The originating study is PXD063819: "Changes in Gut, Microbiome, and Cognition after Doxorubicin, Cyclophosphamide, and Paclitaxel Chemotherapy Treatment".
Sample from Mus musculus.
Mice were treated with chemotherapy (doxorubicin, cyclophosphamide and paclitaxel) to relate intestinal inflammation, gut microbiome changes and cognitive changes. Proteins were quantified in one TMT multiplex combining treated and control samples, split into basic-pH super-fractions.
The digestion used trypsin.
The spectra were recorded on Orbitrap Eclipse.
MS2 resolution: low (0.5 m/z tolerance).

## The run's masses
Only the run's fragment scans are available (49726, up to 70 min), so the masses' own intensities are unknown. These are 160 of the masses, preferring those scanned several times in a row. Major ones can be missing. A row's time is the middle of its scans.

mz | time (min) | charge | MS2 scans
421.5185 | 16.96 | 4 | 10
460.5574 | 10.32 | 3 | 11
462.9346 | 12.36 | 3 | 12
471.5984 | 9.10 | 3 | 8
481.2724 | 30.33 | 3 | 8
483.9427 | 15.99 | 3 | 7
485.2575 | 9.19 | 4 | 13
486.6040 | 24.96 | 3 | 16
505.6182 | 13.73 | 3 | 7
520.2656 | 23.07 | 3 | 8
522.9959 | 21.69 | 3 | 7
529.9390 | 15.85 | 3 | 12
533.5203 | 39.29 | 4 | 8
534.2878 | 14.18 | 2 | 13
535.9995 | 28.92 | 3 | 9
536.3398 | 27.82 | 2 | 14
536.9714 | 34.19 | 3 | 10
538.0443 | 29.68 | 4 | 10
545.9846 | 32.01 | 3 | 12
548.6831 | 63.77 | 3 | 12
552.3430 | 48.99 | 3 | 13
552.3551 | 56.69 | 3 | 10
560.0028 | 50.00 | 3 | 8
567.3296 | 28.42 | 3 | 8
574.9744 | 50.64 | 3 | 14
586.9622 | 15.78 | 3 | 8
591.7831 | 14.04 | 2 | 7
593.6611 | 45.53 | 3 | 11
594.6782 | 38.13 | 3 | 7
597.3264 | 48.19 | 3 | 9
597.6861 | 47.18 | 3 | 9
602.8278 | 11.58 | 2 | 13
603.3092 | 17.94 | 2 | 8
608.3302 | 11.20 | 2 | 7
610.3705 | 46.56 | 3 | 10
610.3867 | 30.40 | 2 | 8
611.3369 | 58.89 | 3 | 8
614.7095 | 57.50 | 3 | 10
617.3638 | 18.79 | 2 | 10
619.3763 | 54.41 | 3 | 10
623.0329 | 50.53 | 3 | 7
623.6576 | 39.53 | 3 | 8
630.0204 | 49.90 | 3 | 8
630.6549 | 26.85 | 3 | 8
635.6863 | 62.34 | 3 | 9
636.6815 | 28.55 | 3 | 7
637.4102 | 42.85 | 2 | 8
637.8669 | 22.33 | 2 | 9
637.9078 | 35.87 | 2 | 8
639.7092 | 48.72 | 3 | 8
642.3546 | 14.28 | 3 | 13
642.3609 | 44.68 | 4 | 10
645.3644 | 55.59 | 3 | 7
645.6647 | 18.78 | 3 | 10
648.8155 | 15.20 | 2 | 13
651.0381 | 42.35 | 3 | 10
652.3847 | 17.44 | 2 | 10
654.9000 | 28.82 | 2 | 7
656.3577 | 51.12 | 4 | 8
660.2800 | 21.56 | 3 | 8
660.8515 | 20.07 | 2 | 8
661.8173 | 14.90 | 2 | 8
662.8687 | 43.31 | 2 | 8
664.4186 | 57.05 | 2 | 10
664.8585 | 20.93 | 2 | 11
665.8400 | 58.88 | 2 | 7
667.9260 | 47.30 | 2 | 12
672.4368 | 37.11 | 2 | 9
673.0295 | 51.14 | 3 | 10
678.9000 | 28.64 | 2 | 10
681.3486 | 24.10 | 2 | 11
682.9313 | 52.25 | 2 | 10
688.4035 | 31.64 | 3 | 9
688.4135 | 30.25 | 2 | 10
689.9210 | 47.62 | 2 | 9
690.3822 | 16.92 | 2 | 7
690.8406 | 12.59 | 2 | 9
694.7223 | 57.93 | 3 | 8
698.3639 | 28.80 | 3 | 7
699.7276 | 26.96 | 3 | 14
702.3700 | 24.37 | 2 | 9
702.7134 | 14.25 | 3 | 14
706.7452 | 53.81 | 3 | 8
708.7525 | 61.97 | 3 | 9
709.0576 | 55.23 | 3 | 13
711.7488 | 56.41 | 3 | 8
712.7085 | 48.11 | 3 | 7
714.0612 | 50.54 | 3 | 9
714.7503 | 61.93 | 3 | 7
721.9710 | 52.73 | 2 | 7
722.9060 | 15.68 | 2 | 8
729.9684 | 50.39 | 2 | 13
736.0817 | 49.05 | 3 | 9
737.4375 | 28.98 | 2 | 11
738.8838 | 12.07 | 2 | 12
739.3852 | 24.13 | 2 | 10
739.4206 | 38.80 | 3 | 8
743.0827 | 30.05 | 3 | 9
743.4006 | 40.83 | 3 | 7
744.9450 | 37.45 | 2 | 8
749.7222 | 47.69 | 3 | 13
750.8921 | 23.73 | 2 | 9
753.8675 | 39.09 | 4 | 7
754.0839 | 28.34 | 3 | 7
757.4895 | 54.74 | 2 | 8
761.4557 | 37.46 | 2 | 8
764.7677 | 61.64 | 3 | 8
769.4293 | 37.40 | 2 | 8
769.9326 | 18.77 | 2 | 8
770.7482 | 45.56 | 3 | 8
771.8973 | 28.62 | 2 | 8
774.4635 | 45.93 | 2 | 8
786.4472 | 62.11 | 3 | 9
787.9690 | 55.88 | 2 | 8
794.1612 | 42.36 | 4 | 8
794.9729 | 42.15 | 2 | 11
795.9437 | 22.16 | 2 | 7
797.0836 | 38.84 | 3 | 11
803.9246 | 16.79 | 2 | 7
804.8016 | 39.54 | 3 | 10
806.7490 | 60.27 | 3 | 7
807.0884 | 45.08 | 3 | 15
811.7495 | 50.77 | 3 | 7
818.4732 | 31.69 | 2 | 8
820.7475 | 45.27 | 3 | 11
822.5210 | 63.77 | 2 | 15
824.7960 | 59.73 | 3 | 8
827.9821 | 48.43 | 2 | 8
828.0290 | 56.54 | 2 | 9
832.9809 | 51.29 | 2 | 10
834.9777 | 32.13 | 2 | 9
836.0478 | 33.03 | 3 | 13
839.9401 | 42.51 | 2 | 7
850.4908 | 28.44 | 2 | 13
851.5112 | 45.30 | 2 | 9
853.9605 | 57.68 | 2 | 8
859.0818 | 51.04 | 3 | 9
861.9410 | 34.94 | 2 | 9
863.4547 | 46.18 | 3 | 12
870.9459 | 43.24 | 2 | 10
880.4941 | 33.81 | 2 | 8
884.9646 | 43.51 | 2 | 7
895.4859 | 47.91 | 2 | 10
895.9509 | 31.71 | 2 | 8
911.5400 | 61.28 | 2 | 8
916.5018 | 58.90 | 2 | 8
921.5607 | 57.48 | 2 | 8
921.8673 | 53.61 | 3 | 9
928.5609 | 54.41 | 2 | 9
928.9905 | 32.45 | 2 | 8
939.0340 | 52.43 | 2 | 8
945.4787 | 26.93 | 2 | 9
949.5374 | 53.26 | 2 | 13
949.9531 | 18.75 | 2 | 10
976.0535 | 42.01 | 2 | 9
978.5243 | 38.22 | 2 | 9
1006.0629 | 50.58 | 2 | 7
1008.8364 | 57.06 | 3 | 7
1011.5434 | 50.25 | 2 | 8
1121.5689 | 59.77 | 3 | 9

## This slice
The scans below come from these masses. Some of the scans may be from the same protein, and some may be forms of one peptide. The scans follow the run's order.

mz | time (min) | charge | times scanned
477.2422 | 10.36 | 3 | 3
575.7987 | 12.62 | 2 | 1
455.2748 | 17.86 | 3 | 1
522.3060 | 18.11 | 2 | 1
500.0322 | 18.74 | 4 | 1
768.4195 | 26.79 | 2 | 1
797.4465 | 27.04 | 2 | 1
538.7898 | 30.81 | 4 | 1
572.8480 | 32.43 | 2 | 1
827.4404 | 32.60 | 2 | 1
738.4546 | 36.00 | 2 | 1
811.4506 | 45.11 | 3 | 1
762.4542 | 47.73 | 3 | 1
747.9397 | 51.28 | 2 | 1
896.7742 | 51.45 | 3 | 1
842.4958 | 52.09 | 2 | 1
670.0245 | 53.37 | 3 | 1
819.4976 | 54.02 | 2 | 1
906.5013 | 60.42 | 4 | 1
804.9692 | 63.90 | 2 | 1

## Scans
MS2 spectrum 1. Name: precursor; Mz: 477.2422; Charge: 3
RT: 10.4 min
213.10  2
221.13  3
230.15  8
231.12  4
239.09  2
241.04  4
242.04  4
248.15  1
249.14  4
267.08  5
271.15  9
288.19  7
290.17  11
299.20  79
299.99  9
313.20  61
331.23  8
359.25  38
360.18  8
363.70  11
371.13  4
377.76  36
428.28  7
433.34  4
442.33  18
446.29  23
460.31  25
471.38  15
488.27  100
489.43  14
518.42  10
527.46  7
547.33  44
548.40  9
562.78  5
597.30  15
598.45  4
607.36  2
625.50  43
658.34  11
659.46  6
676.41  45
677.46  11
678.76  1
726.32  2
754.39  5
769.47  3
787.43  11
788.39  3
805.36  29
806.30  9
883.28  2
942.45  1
Candidate peptides: {"(+229.16)-EEHEETSAIR": "99%"}
Labelled peaks:
- y2-17, 271.15
- y2, 288.19
- b3(2+), 313.20
- a1, 331.23
- y3 or b1, 359.25
- b4(2+), 377.76
- y4-18, 428.28
- b5-18(2+), 433.34
- b5(2+), 442.33
- y4, 446.29
- a2, 460.31
- precursor-18(3+), 471.38
- b2, 488.27
- b2+i, 489.43
- y5, 547.33
- y5+i, 548.40
- b8-18(2+), 562.78
- a3, 597.30
- b3, 625.50
- y6-18, 658.34
- y6-18+i, 659.46
- y6, 676.41
- y6+i, 677.46
- b4, 754.39
- y7-18, 787.43
- y7, 805.36
- y7+i, 806.30
- y8, 942.45

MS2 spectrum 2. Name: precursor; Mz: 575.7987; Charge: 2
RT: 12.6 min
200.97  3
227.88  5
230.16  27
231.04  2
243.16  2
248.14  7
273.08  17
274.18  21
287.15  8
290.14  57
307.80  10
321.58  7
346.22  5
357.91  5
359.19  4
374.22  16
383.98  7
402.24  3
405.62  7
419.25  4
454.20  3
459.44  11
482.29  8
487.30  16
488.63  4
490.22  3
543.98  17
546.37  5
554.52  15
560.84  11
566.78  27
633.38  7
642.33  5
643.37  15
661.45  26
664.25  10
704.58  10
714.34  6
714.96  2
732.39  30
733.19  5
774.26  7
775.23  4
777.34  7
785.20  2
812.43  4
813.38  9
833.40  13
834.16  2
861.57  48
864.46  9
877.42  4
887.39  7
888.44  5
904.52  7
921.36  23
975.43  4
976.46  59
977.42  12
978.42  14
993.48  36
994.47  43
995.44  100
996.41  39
Candidate peptides: {"(+229.16)-GSLSSAEDR": "99%"}
Labelled peaks:
- y2-17, 273.08
- b1, 287.15
- y2, 290.14
- a2, 346.22
- b2, 374.22
- y3-17, 402.24
- y3, 419.25
- a3, 459.44
- b3, 487.30
- y4, 490.22
- a4, 546.37
- precursor-18(2+), 566.78
- a5, 633.38
- b5-18, 643.37
- b5, 661.45
- y6, 664.25
- b6-18, 714.34
- b6, 732.39
- b6+i, 733.19
- y7, 777.34
- b7, 861.57
- y8, 864.46
- b8, 976.46
- b8+i, 977.42

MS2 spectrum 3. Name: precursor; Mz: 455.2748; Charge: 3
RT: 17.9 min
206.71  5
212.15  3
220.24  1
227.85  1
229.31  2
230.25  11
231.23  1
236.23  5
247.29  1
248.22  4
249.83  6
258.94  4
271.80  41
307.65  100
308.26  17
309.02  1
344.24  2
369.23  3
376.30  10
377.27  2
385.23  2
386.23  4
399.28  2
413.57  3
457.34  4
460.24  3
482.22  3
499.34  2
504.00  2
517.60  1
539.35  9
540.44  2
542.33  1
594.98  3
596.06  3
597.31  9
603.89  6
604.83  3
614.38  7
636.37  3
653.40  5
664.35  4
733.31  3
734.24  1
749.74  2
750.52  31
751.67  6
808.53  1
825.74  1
Candidate peptides: {"(+229.16)-RIDPNYK(+229.16)": "99%"}
Labelled peaks:
- b3(2+), 307.65
- y1, 376.30
- y1+i, 377.27
- b1, 386.23
- y2, 539.35
- y2+i, 540.44
- b3-17, 597.31
- b3, 614.38
- y3-17, 636.37
- y3, 653.40
- y4, 750.52
- y4+i, 751.67

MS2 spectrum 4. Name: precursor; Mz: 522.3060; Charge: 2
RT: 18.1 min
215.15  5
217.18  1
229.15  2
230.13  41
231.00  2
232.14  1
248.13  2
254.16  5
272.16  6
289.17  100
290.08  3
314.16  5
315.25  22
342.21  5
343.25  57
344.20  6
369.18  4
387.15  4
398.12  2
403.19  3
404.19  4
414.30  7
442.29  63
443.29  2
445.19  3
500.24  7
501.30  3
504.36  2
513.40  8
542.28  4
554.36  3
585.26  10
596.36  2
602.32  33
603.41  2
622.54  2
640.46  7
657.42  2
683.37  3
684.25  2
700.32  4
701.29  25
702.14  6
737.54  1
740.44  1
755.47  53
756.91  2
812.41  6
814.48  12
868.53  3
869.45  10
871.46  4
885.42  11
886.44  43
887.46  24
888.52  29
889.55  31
Candidate peptides: {"(+229.16)-IVPTDGGR": "99%"}
Labelled peaks:
- y2-17, 215.15
- y2, 232.14
- y3-17, 272.16
- y3, 289.17
- a1, 315.25
- b1, 343.25
- y4-17, 387.15
- y4, 404.19
- a2, 414.30
- b2, 442.29
- b2+i, 443.29
- precursor-18(2+), 513.40
- y6-17, 585.26
- y6, 602.32
- y6+i, 603.41
- b4, 640.46
- y7-18, 683.37
- y7, 701.29
- y7+i, 702.14
- b5, 755.47
- b6, 812.41
- b7, 869.45

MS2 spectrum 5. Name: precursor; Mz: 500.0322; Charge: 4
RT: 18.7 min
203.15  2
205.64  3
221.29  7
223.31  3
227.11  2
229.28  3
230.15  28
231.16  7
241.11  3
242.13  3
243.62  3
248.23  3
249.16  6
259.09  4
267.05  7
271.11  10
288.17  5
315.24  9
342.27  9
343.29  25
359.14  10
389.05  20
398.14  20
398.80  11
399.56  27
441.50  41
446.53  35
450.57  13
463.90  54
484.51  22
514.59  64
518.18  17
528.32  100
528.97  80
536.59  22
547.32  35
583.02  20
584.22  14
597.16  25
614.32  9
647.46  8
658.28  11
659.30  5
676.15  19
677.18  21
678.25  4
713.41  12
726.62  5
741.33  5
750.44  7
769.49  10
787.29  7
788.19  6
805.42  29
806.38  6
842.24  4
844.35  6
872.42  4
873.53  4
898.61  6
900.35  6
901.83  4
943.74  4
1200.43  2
Relative to scan 1, this peptide measures about 567.39 Da heavier. Shared peaks include that scan's y2, y4, y5 and y7. Moved by the same mass, divided by the ion's charge: that scan's b3(2+) to 597.16 (b6(2+) here).
Candidate peptides: {"(+229.16)-LPK(+229.16)EEHEETSAIR": "99%"}
Labelled peaks:
- y2-17, 271.11
- y2, 288.17
- a1, 315.24
- y3-17, 342.27
- b1, 343.29
- y3, 359.14
- b3(2+), 399.56
- b7(3+), 441.50
- y4, 446.53
- b4(2+), 463.90
- b8(3+), 484.51
- b9(3+), 518.18
- b5(2+), 528.32
- y9(2+), 536.59
- y5, 547.32
- b6(2+), 597.16
- a3, 769.49
- y7, 805.42
- y7+i, 806.38
- a4, 898.61
- y10, 1200.43

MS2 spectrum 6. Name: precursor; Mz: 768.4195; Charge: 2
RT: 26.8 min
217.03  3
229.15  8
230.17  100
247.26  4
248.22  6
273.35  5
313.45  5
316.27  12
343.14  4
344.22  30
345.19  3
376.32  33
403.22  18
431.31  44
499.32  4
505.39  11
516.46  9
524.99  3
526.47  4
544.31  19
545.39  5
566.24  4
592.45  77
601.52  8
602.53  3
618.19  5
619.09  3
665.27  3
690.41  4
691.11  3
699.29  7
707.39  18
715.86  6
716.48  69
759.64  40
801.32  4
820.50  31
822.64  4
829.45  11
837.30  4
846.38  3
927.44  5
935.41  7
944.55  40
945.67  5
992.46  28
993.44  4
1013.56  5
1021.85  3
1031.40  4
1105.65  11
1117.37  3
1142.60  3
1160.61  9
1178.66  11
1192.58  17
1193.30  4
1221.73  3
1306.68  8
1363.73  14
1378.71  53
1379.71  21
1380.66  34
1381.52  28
Candidate peptides: {"(+229.16)-NSIGDIDSEK(+229.16)": "99%"}
Labelled peaks:
- a1, 316.27
- b1, 344.22
- y1, 376.32
- a2, 403.22
- b2, 431.31
- y2, 505.39
- a3, 516.46
- b3-18, 526.47
- b3, 544.31
- b3+i, 545.39
- y3, 592.45
- b4, 601.52
- b4+i, 602.53
- y4-17, 690.41
- b5-17, 699.29
- y4, 707.39
- b5, 716.48
- precursor-18(2+), 759.64
- y5, 820.50
- b6, 829.45
- b7-17, 927.44
- y6, 935.41
- b7, 944.55
- b7+i, 945.67
- y7, 992.46
- y7+i, 993.44
- b8-18, 1013.56
- y8, 1105.65
- b9-18, 1142.60
- b9, 1160.61
- y9, 1192.58

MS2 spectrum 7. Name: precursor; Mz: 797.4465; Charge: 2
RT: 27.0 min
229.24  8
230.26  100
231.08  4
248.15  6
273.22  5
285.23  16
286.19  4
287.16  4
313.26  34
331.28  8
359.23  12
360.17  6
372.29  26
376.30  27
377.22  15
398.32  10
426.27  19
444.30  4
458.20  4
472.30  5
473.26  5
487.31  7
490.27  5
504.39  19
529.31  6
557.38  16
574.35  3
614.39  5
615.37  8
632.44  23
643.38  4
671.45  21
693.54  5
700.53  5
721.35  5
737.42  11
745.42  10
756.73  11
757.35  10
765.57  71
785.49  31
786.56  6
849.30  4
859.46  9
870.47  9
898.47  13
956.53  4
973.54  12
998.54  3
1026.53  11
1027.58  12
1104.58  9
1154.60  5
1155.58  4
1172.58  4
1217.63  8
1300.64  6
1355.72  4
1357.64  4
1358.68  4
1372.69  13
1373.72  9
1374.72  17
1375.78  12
Candidate peptides: {"(+229.16)-M(+15.99)IMNNIQQK(+229.16)": "99%"}
Labelled peaks:
- y1-17, 359.23
- y1, 376.30
- b1, 377.22
- b2-18, 472.30
- b2, 490.27
- y2, 504.39
- y3-18, 614.39
- y3-17, 615.37
- y3, 632.44
- y4, 745.42
- b5, 849.30
- y5, 859.46
- y6-17, 956.53
- y6, 973.54
- y7, 1104.58
- y8, 1217.63

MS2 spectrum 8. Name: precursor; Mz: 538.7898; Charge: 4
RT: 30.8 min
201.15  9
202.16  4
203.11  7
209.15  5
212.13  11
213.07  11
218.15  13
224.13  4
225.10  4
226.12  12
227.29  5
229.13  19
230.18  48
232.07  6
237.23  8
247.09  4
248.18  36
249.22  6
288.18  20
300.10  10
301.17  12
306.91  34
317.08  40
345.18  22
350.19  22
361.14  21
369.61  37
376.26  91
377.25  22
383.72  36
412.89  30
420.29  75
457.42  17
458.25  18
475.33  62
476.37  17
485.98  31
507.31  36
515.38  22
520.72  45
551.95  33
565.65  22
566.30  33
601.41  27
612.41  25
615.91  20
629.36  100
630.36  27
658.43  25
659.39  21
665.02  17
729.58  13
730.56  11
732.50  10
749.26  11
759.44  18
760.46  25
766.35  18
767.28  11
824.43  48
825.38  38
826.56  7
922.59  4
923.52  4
Candidate peptides: {"(+229.16)-DIGNHFGC(+57.02)VVPDHVK(+229.16)": "99%"}
Labelled peaks:
- y3(2+), 306.91
- b1, 345.18
- y1, 376.26
- y1+i, 377.25
- b5(2+), 383.72
- y5(2+), 412.89
- b6(2+) or y2-18, 457.42
- b2, 458.25
- y2, 475.33
- y2+i, 476.37
- b7(2+), 485.98
- b3, 515.38
- b8(2+) or y13(3+), 565.65
- y3, 612.41
- b4, 629.36
- b4+i, 630.36
- b10(2+), 665.02
- b5, 766.35
- b5+i, 767.28
- y5, 824.43
- y6, 923.52

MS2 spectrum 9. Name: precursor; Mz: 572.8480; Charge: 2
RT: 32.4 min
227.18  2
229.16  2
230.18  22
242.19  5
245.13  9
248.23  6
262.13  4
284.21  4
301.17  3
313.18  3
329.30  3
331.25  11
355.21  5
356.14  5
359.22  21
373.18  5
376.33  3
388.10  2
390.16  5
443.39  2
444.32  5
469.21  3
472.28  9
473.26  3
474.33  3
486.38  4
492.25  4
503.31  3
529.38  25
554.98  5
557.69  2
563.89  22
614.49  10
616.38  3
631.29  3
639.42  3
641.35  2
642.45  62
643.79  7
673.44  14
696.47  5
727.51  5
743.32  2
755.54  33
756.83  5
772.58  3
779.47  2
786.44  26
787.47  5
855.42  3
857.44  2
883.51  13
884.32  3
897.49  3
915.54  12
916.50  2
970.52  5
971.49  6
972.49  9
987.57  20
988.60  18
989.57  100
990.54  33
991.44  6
Candidate peptides: {"(+229.16)-ELGLLQSR": "99%"}
Labelled peaks:
- y2-17, 245.13
- y2, 262.13
- a1, 331.25
- b1, 359.22
- y3-17, 373.18
- y3, 390.16
- a2, 444.32
- b2, 472.28
- b2+i, 473.26
- y4, 503.31
- b3, 529.38
- precursor-18(2+), 563.89
- y5, 616.38
- b4, 642.45
- y6, 673.44
- a5, 727.51
- b5, 755.54
- y7, 786.44
- y7+i, 787.47
- b6, 883.51
- b6+i, 884.32
- b7, 970.52

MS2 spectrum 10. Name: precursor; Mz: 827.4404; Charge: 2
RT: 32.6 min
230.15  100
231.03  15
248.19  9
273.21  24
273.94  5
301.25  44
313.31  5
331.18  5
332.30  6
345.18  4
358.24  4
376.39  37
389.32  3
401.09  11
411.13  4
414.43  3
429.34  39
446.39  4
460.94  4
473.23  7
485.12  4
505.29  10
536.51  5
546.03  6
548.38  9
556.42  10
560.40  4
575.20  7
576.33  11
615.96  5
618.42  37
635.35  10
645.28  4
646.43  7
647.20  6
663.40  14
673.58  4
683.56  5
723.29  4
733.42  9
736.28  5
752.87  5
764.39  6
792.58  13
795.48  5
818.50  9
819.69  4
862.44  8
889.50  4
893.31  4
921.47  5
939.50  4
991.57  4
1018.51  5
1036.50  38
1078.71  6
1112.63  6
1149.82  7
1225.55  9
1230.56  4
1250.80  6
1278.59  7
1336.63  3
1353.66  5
Candidate peptides: {"(+229.16)-AQFSEEDLEK(+229.16)": "99%"}
Labelled peaks:
- a1, 273.21
- b1, 301.25
- y1-18, 358.24
- y1, 376.39
- b2, 429.34
- y2, 505.29
- a3, 548.38
- b3, 576.33
- y3, 618.42
- a4, 635.35
- b4-18, 645.28
- b4-17, 646.43
- b4, 663.40
- y4, 733.42
- a5, 764.39
- b5, 792.58
- precursor-18(2+), 818.50
- y5, 862.44
- b6, 921.47
- y6, 991.57
- b7-18, 1018.51
- b7, 1036.50
- y7, 1078.71
- y8, 1225.55
- b9, 1278.59
- y9-17, 1336.63
- y9, 1353.66

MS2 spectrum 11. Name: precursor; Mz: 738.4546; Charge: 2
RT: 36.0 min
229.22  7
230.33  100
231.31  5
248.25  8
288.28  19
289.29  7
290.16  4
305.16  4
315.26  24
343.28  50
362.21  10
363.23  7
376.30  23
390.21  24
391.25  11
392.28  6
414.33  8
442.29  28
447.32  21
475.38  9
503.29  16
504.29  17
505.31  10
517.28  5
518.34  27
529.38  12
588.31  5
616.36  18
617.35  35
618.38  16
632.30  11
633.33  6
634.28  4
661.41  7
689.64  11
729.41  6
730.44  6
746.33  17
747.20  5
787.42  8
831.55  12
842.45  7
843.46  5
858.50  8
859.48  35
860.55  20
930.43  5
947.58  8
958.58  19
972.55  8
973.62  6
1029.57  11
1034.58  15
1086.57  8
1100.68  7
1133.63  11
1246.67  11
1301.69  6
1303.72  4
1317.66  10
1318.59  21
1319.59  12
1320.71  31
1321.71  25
Candidate peptides: {"(+229.16)-LVSC(+57.02)GLVAAK(+229.16)": "99%"}
Labelled peaks:
- a1, 315.26
- b1, 343.28
- y1, 376.30
- a2, 414.33
- b2, 442.29
- y2, 447.32
- y3, 518.34
- b3, 529.38
- y4, 617.35
- y4+i, 618.38
- a4, 661.41
- b5, 746.33
- b5+i, 747.20
- y6, 787.42
- b6-17, 842.45
- b6-17+i, 843.46
- b6, 859.48
- b6+i, 860.55
- y7, 947.58
- b7, 958.58
- b8, 1029.57
- y8, 1034.58
- b9, 1100.68
- y9, 1133.63

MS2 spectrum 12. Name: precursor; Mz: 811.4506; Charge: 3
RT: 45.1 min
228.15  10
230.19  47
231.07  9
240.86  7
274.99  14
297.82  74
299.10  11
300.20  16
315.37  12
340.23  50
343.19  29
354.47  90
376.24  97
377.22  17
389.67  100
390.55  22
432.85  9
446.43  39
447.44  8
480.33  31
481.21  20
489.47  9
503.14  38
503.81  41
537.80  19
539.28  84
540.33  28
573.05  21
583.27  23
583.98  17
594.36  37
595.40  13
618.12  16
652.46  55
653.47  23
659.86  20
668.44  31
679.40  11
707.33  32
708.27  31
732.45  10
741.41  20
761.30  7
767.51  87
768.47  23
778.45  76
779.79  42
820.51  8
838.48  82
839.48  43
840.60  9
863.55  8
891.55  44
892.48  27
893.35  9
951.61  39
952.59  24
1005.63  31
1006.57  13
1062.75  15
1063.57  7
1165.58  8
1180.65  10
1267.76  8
Candidate peptides: {"(+229.16)-IHNLALNC(+57.02)STQLADLYK(+229.16)": "99%"}
Labelled peaks:
- b2(2+), 240.86
- b3(2+), 297.82
- b1, 343.19
- b4(2+), 354.47
- y1, 376.24
- y1+i, 377.22
- b5(2+), 389.67
- b6(2+), 446.43
- b2, 480.33
- y2, 539.28
- y2+i, 540.33
- b8(2+), 583.27
- b3, 594.36
- b3+i, 595.40
- y3, 652.46
- y3+i, 653.47
- b10-18(2+), 668.44
- a4, 679.40
- b4, 707.33
- b11-18(2+), 732.45
- b11(2+), 741.41
- b5-17, 761.30
- y4, 767.51
- y4+i, 768.47
- b5, 778.45
- y5-18, 820.51
- y5, 838.48
- y5+i, 839.48
- b6, 891.55
- b6+i, 892.48
- y6, 951.61
- y6+i, 952.59
- b7, 1005.63
- b7+i, 1006.57
- b8, 1165.58
- y8, 1180.65
- y9, 1267.76

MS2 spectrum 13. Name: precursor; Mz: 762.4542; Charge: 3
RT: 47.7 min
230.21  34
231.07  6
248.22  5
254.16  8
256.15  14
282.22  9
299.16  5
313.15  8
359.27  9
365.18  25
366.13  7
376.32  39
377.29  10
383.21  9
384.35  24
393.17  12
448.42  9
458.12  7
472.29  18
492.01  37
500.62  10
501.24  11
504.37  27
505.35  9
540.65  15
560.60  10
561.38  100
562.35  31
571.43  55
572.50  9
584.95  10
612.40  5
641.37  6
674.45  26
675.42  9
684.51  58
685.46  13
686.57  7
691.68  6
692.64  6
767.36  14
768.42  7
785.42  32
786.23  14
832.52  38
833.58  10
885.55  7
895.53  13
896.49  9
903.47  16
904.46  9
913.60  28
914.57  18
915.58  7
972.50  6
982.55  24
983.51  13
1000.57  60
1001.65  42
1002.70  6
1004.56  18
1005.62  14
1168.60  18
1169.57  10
Candidate peptides: {"(+229.16)-EIVLTQSPAITAASLGQK(+229.16)": "99%"}
Labelled peaks:
- b1 or y1-17, 359.27
- y1, 376.32
- y1+i, 377.29
- b2, 472.29
- y2, 504.37
- y2+i, 505.35
- y3, 561.38
- y3+i, 562.35
- b3, 571.43
- b3+i, 572.50
- b9(2+), 584.95
- b10(2+), 641.37
- y4, 674.45
- y4+i, 675.42
- b4, 684.51
- b4+i, 685.46
- b5, 785.42
- b5+i, 786.23
- y6, 832.52
- y6+i, 833.58
- b6-18, 895.53
- y7, 903.47
- y7+i, 904.46
- b6, 913.60
- b6+i, 914.57
- b7-18, 982.55
- b7-18+i, 983.51
- b7, 1000.57
- b7+i, 1001.65
- y8, 1004.56
- y8+i, 1005.62
- b9, 1168.60
- b9+i, 1169.57

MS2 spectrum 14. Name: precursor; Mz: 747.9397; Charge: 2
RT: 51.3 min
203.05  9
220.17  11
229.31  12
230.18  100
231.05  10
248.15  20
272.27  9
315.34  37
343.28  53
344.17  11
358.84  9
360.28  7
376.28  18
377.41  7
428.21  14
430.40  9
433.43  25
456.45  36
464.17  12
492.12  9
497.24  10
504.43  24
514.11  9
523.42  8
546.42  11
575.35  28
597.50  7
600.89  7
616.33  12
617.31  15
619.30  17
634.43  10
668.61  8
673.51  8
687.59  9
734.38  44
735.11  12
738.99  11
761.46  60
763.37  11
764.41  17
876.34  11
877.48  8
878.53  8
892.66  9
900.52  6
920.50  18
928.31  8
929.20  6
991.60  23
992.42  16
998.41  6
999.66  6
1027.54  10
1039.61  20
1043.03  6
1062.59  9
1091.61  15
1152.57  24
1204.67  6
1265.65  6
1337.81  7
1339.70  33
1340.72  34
Candidate peptides: {"(+229.16)-ILYDWAAGK(+229.16)": "99%"}
Labelled peaks:
- a1, 315.34
- b1, 343.28
- y1, 376.28
- a2, 428.21
- y2, 433.43
- b2, 456.45
- y3, 504.43
- y4, 575.35
- b3, 619.30
- b4, 734.38
- precursor-18(2+), 738.99
- y5, 761.46
- y6, 876.34
- y6+i, 877.48
- b5, 920.50
- b6, 991.60
- b6+i, 992.42
- y7, 1039.61
- b7, 1062.59
- y8, 1152.57

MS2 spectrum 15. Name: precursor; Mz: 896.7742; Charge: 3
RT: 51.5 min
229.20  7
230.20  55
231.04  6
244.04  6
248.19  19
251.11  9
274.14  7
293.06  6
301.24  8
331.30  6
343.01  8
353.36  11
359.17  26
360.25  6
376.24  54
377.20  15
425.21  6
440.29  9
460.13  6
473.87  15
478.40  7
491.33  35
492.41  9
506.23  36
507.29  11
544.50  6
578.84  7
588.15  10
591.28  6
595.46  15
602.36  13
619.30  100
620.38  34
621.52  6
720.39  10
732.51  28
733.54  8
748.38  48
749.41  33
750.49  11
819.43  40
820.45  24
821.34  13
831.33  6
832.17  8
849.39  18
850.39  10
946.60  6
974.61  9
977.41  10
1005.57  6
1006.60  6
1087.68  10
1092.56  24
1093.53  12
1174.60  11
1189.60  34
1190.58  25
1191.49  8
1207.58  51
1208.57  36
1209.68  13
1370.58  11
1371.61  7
Candidate peptides: {"(+229.16)-EFLETQDDYEPSWSLQDK(+229.16)": "99%"}
Labelled peaks:
- a1, 331.30
- b1, 359.17
- b1+i, 360.25
- y1, 376.24
- y1+i, 377.20
- b5(2+), 425.21
- y2, 491.33
- y2+i, 492.41
- b2, 506.23
- b2+i, 507.29
- a3, 591.28
- y8(2+), 595.46
- y3-17 or b3-17, 602.36
- y3 or b3, 619.30
- a4, 720.39
- y4, 732.51
- y4+i, 733.54
- b4, 748.38
- y5, 819.43
- y5+i, 820.45
- b5-18, 831.33
- b5, 849.39
- b5+i, 850.39
- b6, 977.41
- y6, 1005.57
- y7, 1092.56
- y7+i, 1093.53
- y8, 1189.60
- y8+i, 1190.58
- b8, 1207.58
- b8+i, 1208.57
- b9, 1370.58
- b9+i, 1371.61

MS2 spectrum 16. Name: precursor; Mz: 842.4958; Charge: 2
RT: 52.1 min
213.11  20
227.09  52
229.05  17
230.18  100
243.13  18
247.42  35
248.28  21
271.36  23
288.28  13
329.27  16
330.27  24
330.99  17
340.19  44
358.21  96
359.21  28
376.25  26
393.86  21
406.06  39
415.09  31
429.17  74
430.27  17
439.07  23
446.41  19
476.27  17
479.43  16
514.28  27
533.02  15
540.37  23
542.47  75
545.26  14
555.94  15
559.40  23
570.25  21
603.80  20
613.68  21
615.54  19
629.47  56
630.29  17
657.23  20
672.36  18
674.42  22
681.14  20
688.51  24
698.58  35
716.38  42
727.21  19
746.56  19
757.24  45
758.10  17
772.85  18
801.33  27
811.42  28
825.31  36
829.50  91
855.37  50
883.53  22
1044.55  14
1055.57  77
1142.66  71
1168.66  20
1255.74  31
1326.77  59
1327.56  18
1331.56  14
Candidate peptides: {"(+229.16)-QALSSLPEIVLER": "99%"}
Labelled peaks:
- a1, 330.27
- b1, 358.21
- b1+i, 359.21
- b2, 429.17
- b2+i, 430.27
- a3, 514.28
- b3, 542.47
- y5 or b4, 629.47
- a5, 688.51
- b5, 716.38
- b6-18, 811.42
- b6, 829.50
- y7, 855.37
- y9, 1055.57
- y10, 1142.66
- b9, 1168.66
- y11, 1255.74
- y12, 1326.77

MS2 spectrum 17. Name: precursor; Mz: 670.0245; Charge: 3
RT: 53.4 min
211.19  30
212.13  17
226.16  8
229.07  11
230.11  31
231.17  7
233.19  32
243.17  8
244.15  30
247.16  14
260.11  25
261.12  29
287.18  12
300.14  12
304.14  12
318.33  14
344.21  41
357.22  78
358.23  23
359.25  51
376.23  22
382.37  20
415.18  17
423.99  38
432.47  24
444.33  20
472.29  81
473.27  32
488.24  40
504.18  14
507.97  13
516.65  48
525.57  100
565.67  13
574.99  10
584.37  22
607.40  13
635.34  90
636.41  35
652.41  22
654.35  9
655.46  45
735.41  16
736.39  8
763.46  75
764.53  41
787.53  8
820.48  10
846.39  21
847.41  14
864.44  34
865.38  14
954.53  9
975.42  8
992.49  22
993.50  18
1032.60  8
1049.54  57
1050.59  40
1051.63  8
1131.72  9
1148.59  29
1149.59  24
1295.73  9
Candidate peptides: {"(+229.16)-EIYQTQGVFLDQPLQ": "99%"}
Labelled peaks:
- y2-17, 243.17
- y2, 260.11
- b3(2+), 318.33
- y3, 357.22
- y3+i, 358.23
- b1, 359.25
- b4(2+), 382.37
- a2, 444.33
- b2, 472.29
- b2+i, 473.27
- b7(2+), 525.57
- b8(2+), 574.99
- a3, 607.40
- b3, 635.34
- b3+i, 636.41
- a4, 735.41
- b4, 763.46
- b4+i, 764.53
- b5-18, 846.39
- b5, 864.44
- b5+i, 865.38
- b6-17, 975.42
- b6, 992.49
- b7-17, 1032.60
- b7, 1049.54
- b7+i, 1050.59
- b8, 1148.59
- b8+i, 1149.59
- b9, 1295.73

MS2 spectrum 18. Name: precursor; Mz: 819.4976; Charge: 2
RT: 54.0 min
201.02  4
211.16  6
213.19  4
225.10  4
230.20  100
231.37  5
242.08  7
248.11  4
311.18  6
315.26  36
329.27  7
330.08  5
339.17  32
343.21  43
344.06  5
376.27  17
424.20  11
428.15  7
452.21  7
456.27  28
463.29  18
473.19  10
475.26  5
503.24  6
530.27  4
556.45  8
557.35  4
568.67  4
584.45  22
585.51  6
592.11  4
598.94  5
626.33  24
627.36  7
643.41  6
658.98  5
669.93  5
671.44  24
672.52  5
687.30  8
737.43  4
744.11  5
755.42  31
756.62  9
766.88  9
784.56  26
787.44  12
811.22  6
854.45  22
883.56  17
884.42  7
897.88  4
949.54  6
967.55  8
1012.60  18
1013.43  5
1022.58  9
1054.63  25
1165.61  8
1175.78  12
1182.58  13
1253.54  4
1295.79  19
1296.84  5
Candidate peptides: {"(+229.16)-ILQSLVEYSK(+229.16)": "99%"}
Labelled peaks:
- a1, 315.26
- b1, 343.21
- y1, 376.27
- b2, 456.27
- y2, 463.29
- a3, 556.45
- b3, 584.45
- b3+i, 585.51
- y3, 626.33
- y3+i, 627.36
- a4, 643.41
- b4, 671.44
- b4+i, 672.52
- y4-18, 737.43
- y4, 755.42
- b5, 784.56
- y5, 854.45
- b6, 883.56
- b6+i, 884.42
- y6-18, 949.54
- y6, 967.55
- b7, 1012.60
- b7+i, 1013.43
- y7, 1054.63
- y8-17, 1165.61
- b8, 1175.78
- y8, 1182.58
- y9, 1295.79
- y9+i, 1296.84

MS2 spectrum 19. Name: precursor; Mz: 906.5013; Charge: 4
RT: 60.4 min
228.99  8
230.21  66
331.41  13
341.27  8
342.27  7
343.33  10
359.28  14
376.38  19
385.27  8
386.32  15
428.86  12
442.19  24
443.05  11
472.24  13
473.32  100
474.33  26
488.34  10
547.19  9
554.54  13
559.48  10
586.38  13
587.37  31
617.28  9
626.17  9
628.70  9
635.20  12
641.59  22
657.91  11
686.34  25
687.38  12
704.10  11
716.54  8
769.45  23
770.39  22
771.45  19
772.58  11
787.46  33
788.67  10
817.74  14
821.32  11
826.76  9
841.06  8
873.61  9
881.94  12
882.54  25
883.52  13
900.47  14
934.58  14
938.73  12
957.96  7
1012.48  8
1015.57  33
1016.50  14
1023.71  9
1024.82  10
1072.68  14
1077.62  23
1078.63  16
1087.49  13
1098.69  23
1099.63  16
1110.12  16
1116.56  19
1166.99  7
Candidate peptides: {"(+229.16)-EEVVTIDTWM(+15.99)QGLLK(+229.16)PTC(+57.02)LYGQLPK(+229.16)": "99%"}
Labelled peaks:
- b1 or y1-17, 359.28
- y1, 376.38
- y5(2+), 386.32
- y2, 473.32
- y2+i, 474.33
- b2, 488.34
- y3, 586.38
- b3, 587.37
- b4, 686.34
- b4+i, 687.38
- b5-18, 769.45
- b5, 787.46
- b6-18, 882.54
- b6-18+i, 883.52
- b6, 900.47
- y6, 934.58
- y12(2+), 938.73
- b7, 1015.57
- b7+i, 1016.50
- y14(2+), 1023.71
- b8, 1116.56

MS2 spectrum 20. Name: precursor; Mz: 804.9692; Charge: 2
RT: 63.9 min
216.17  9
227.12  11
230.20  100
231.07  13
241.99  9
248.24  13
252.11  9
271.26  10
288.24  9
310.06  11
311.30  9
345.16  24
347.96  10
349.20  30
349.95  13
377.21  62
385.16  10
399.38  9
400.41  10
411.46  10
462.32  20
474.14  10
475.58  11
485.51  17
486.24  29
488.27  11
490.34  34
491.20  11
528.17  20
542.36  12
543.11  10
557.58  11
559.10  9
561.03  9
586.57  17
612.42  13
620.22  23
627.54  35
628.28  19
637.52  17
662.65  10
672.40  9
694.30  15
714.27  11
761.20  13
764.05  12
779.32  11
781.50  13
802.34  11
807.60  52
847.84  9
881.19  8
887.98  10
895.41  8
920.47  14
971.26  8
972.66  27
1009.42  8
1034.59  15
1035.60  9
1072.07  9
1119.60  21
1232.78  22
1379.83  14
Candidate peptides: {"(+229.16)-FLFGLLNTEGLR": "99%"}
Labelled peaks:
- y2, 288.24
- y3, 345.16
- a1, 349.20
- b1, 377.21
- a2, 462.32
- y4, 474.14
- b2, 490.34
- b2+i, 491.20
- b3, 637.52
- y6-17, 672.40
- b4, 694.30
- y7, 802.34
- b5, 807.60
- b6, 920.47
- y9, 972.66
- b7, 1034.59
- b7+i, 1035.60
- y10, 1119.60
- y11, 1232.78

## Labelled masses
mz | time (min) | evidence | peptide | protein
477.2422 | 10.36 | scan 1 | (+229.16)-EEHEETSAIR | Sec24d
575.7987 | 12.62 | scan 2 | (+229.16)-GSLSSAEDR | Ddhd2
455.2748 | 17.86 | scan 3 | (+229.16)-RIDPNYK(+229.16) | Ddhd2
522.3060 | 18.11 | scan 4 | (+229.16)-IVPTDGGR | Ddhd2
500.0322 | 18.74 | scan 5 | (+229.16)-LPK(+229.16)EEHEETSAIR | Sec24d
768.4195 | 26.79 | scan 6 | (+229.16)-NSIGDIDSEK(+229.16) | Ddhd2
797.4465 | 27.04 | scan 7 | (+229.16)-M(+15.99)IMNNIQQK(+229.16) | Sec24d
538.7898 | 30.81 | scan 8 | (+229.16)-DIGNHFGC(+57.02)VVPDHVK(+229.16) | Nlrp6
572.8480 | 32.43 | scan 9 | (+229.16)-ELGLLQSR | Nlrp6
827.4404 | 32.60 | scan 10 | (+229.16)-AQFSEEDLEK(+229.16) | Nlrp6
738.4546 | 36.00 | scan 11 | (+229.16)-LVSC(+57.02)GLVAAK(+229.16) | Nlrp6
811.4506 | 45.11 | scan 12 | (+229.16)-IHNLALNC(+57.02)STQLADLYK(+229.16) | Sec24d
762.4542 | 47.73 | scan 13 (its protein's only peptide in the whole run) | (+229.16)-EIVLTQSPAITAASLGQK(+229.16) | Ig kappa chain V-VI region XRPC 44 (P01675) (rests on one peptide)
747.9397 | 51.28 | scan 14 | (+229.16)-ILYDWAAGK(+229.16) | Nlrp6
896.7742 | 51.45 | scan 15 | (+229.16)-EFLETQDDYEPSWSLQDK(+229.16) | Arfgap1
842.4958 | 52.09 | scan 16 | (+229.16)-QALSSLPEIVLER | Nlrp6
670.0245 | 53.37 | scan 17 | (+229.16)-EIYQTQGVFLDQPLQ | Ddhd2
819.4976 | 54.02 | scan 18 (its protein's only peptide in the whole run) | (+229.16)-ILQSLVEYSK(+229.16) | Hook2 (rests on one peptide)
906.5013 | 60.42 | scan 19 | (+229.16)-EEVVTIDTWM(+15.99)QGLLK(+229.16)PTC(+57.02)LYGQLPK(+229.16) | Gstp1 (or a close relative)
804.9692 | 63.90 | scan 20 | (+229.16)-FLFGLLNTEGLR | Nlrp6

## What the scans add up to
- Scans 1, 5, 7 and 12: 4 peptides of SEC24 homolog D, COPII coat complex component (Sec24d, Q6NXL1). These scans cover residues 472-484, 762-778 and 972-980 of its 1032 residues.
- Scans 2, 3, 4, 6 and 17: 5 peptides of Triacylglycerol hydrolase DDHD2 (Ddhd2, Q80Y98). These scans cover residues 81-88, 366-384, 509-515 and 685-699 of its 699 residues.
- Scans 8, 9, 10, 11, 14, 16 and 20: 7 peptides of NACHT, LRR and PYD domains-containing protein 6 (Nlrp6, Q91WS2). These scans cover residues 213-221, 456-465, 544-570, 633-645, 671-680 and 752-759 of its 869 residues.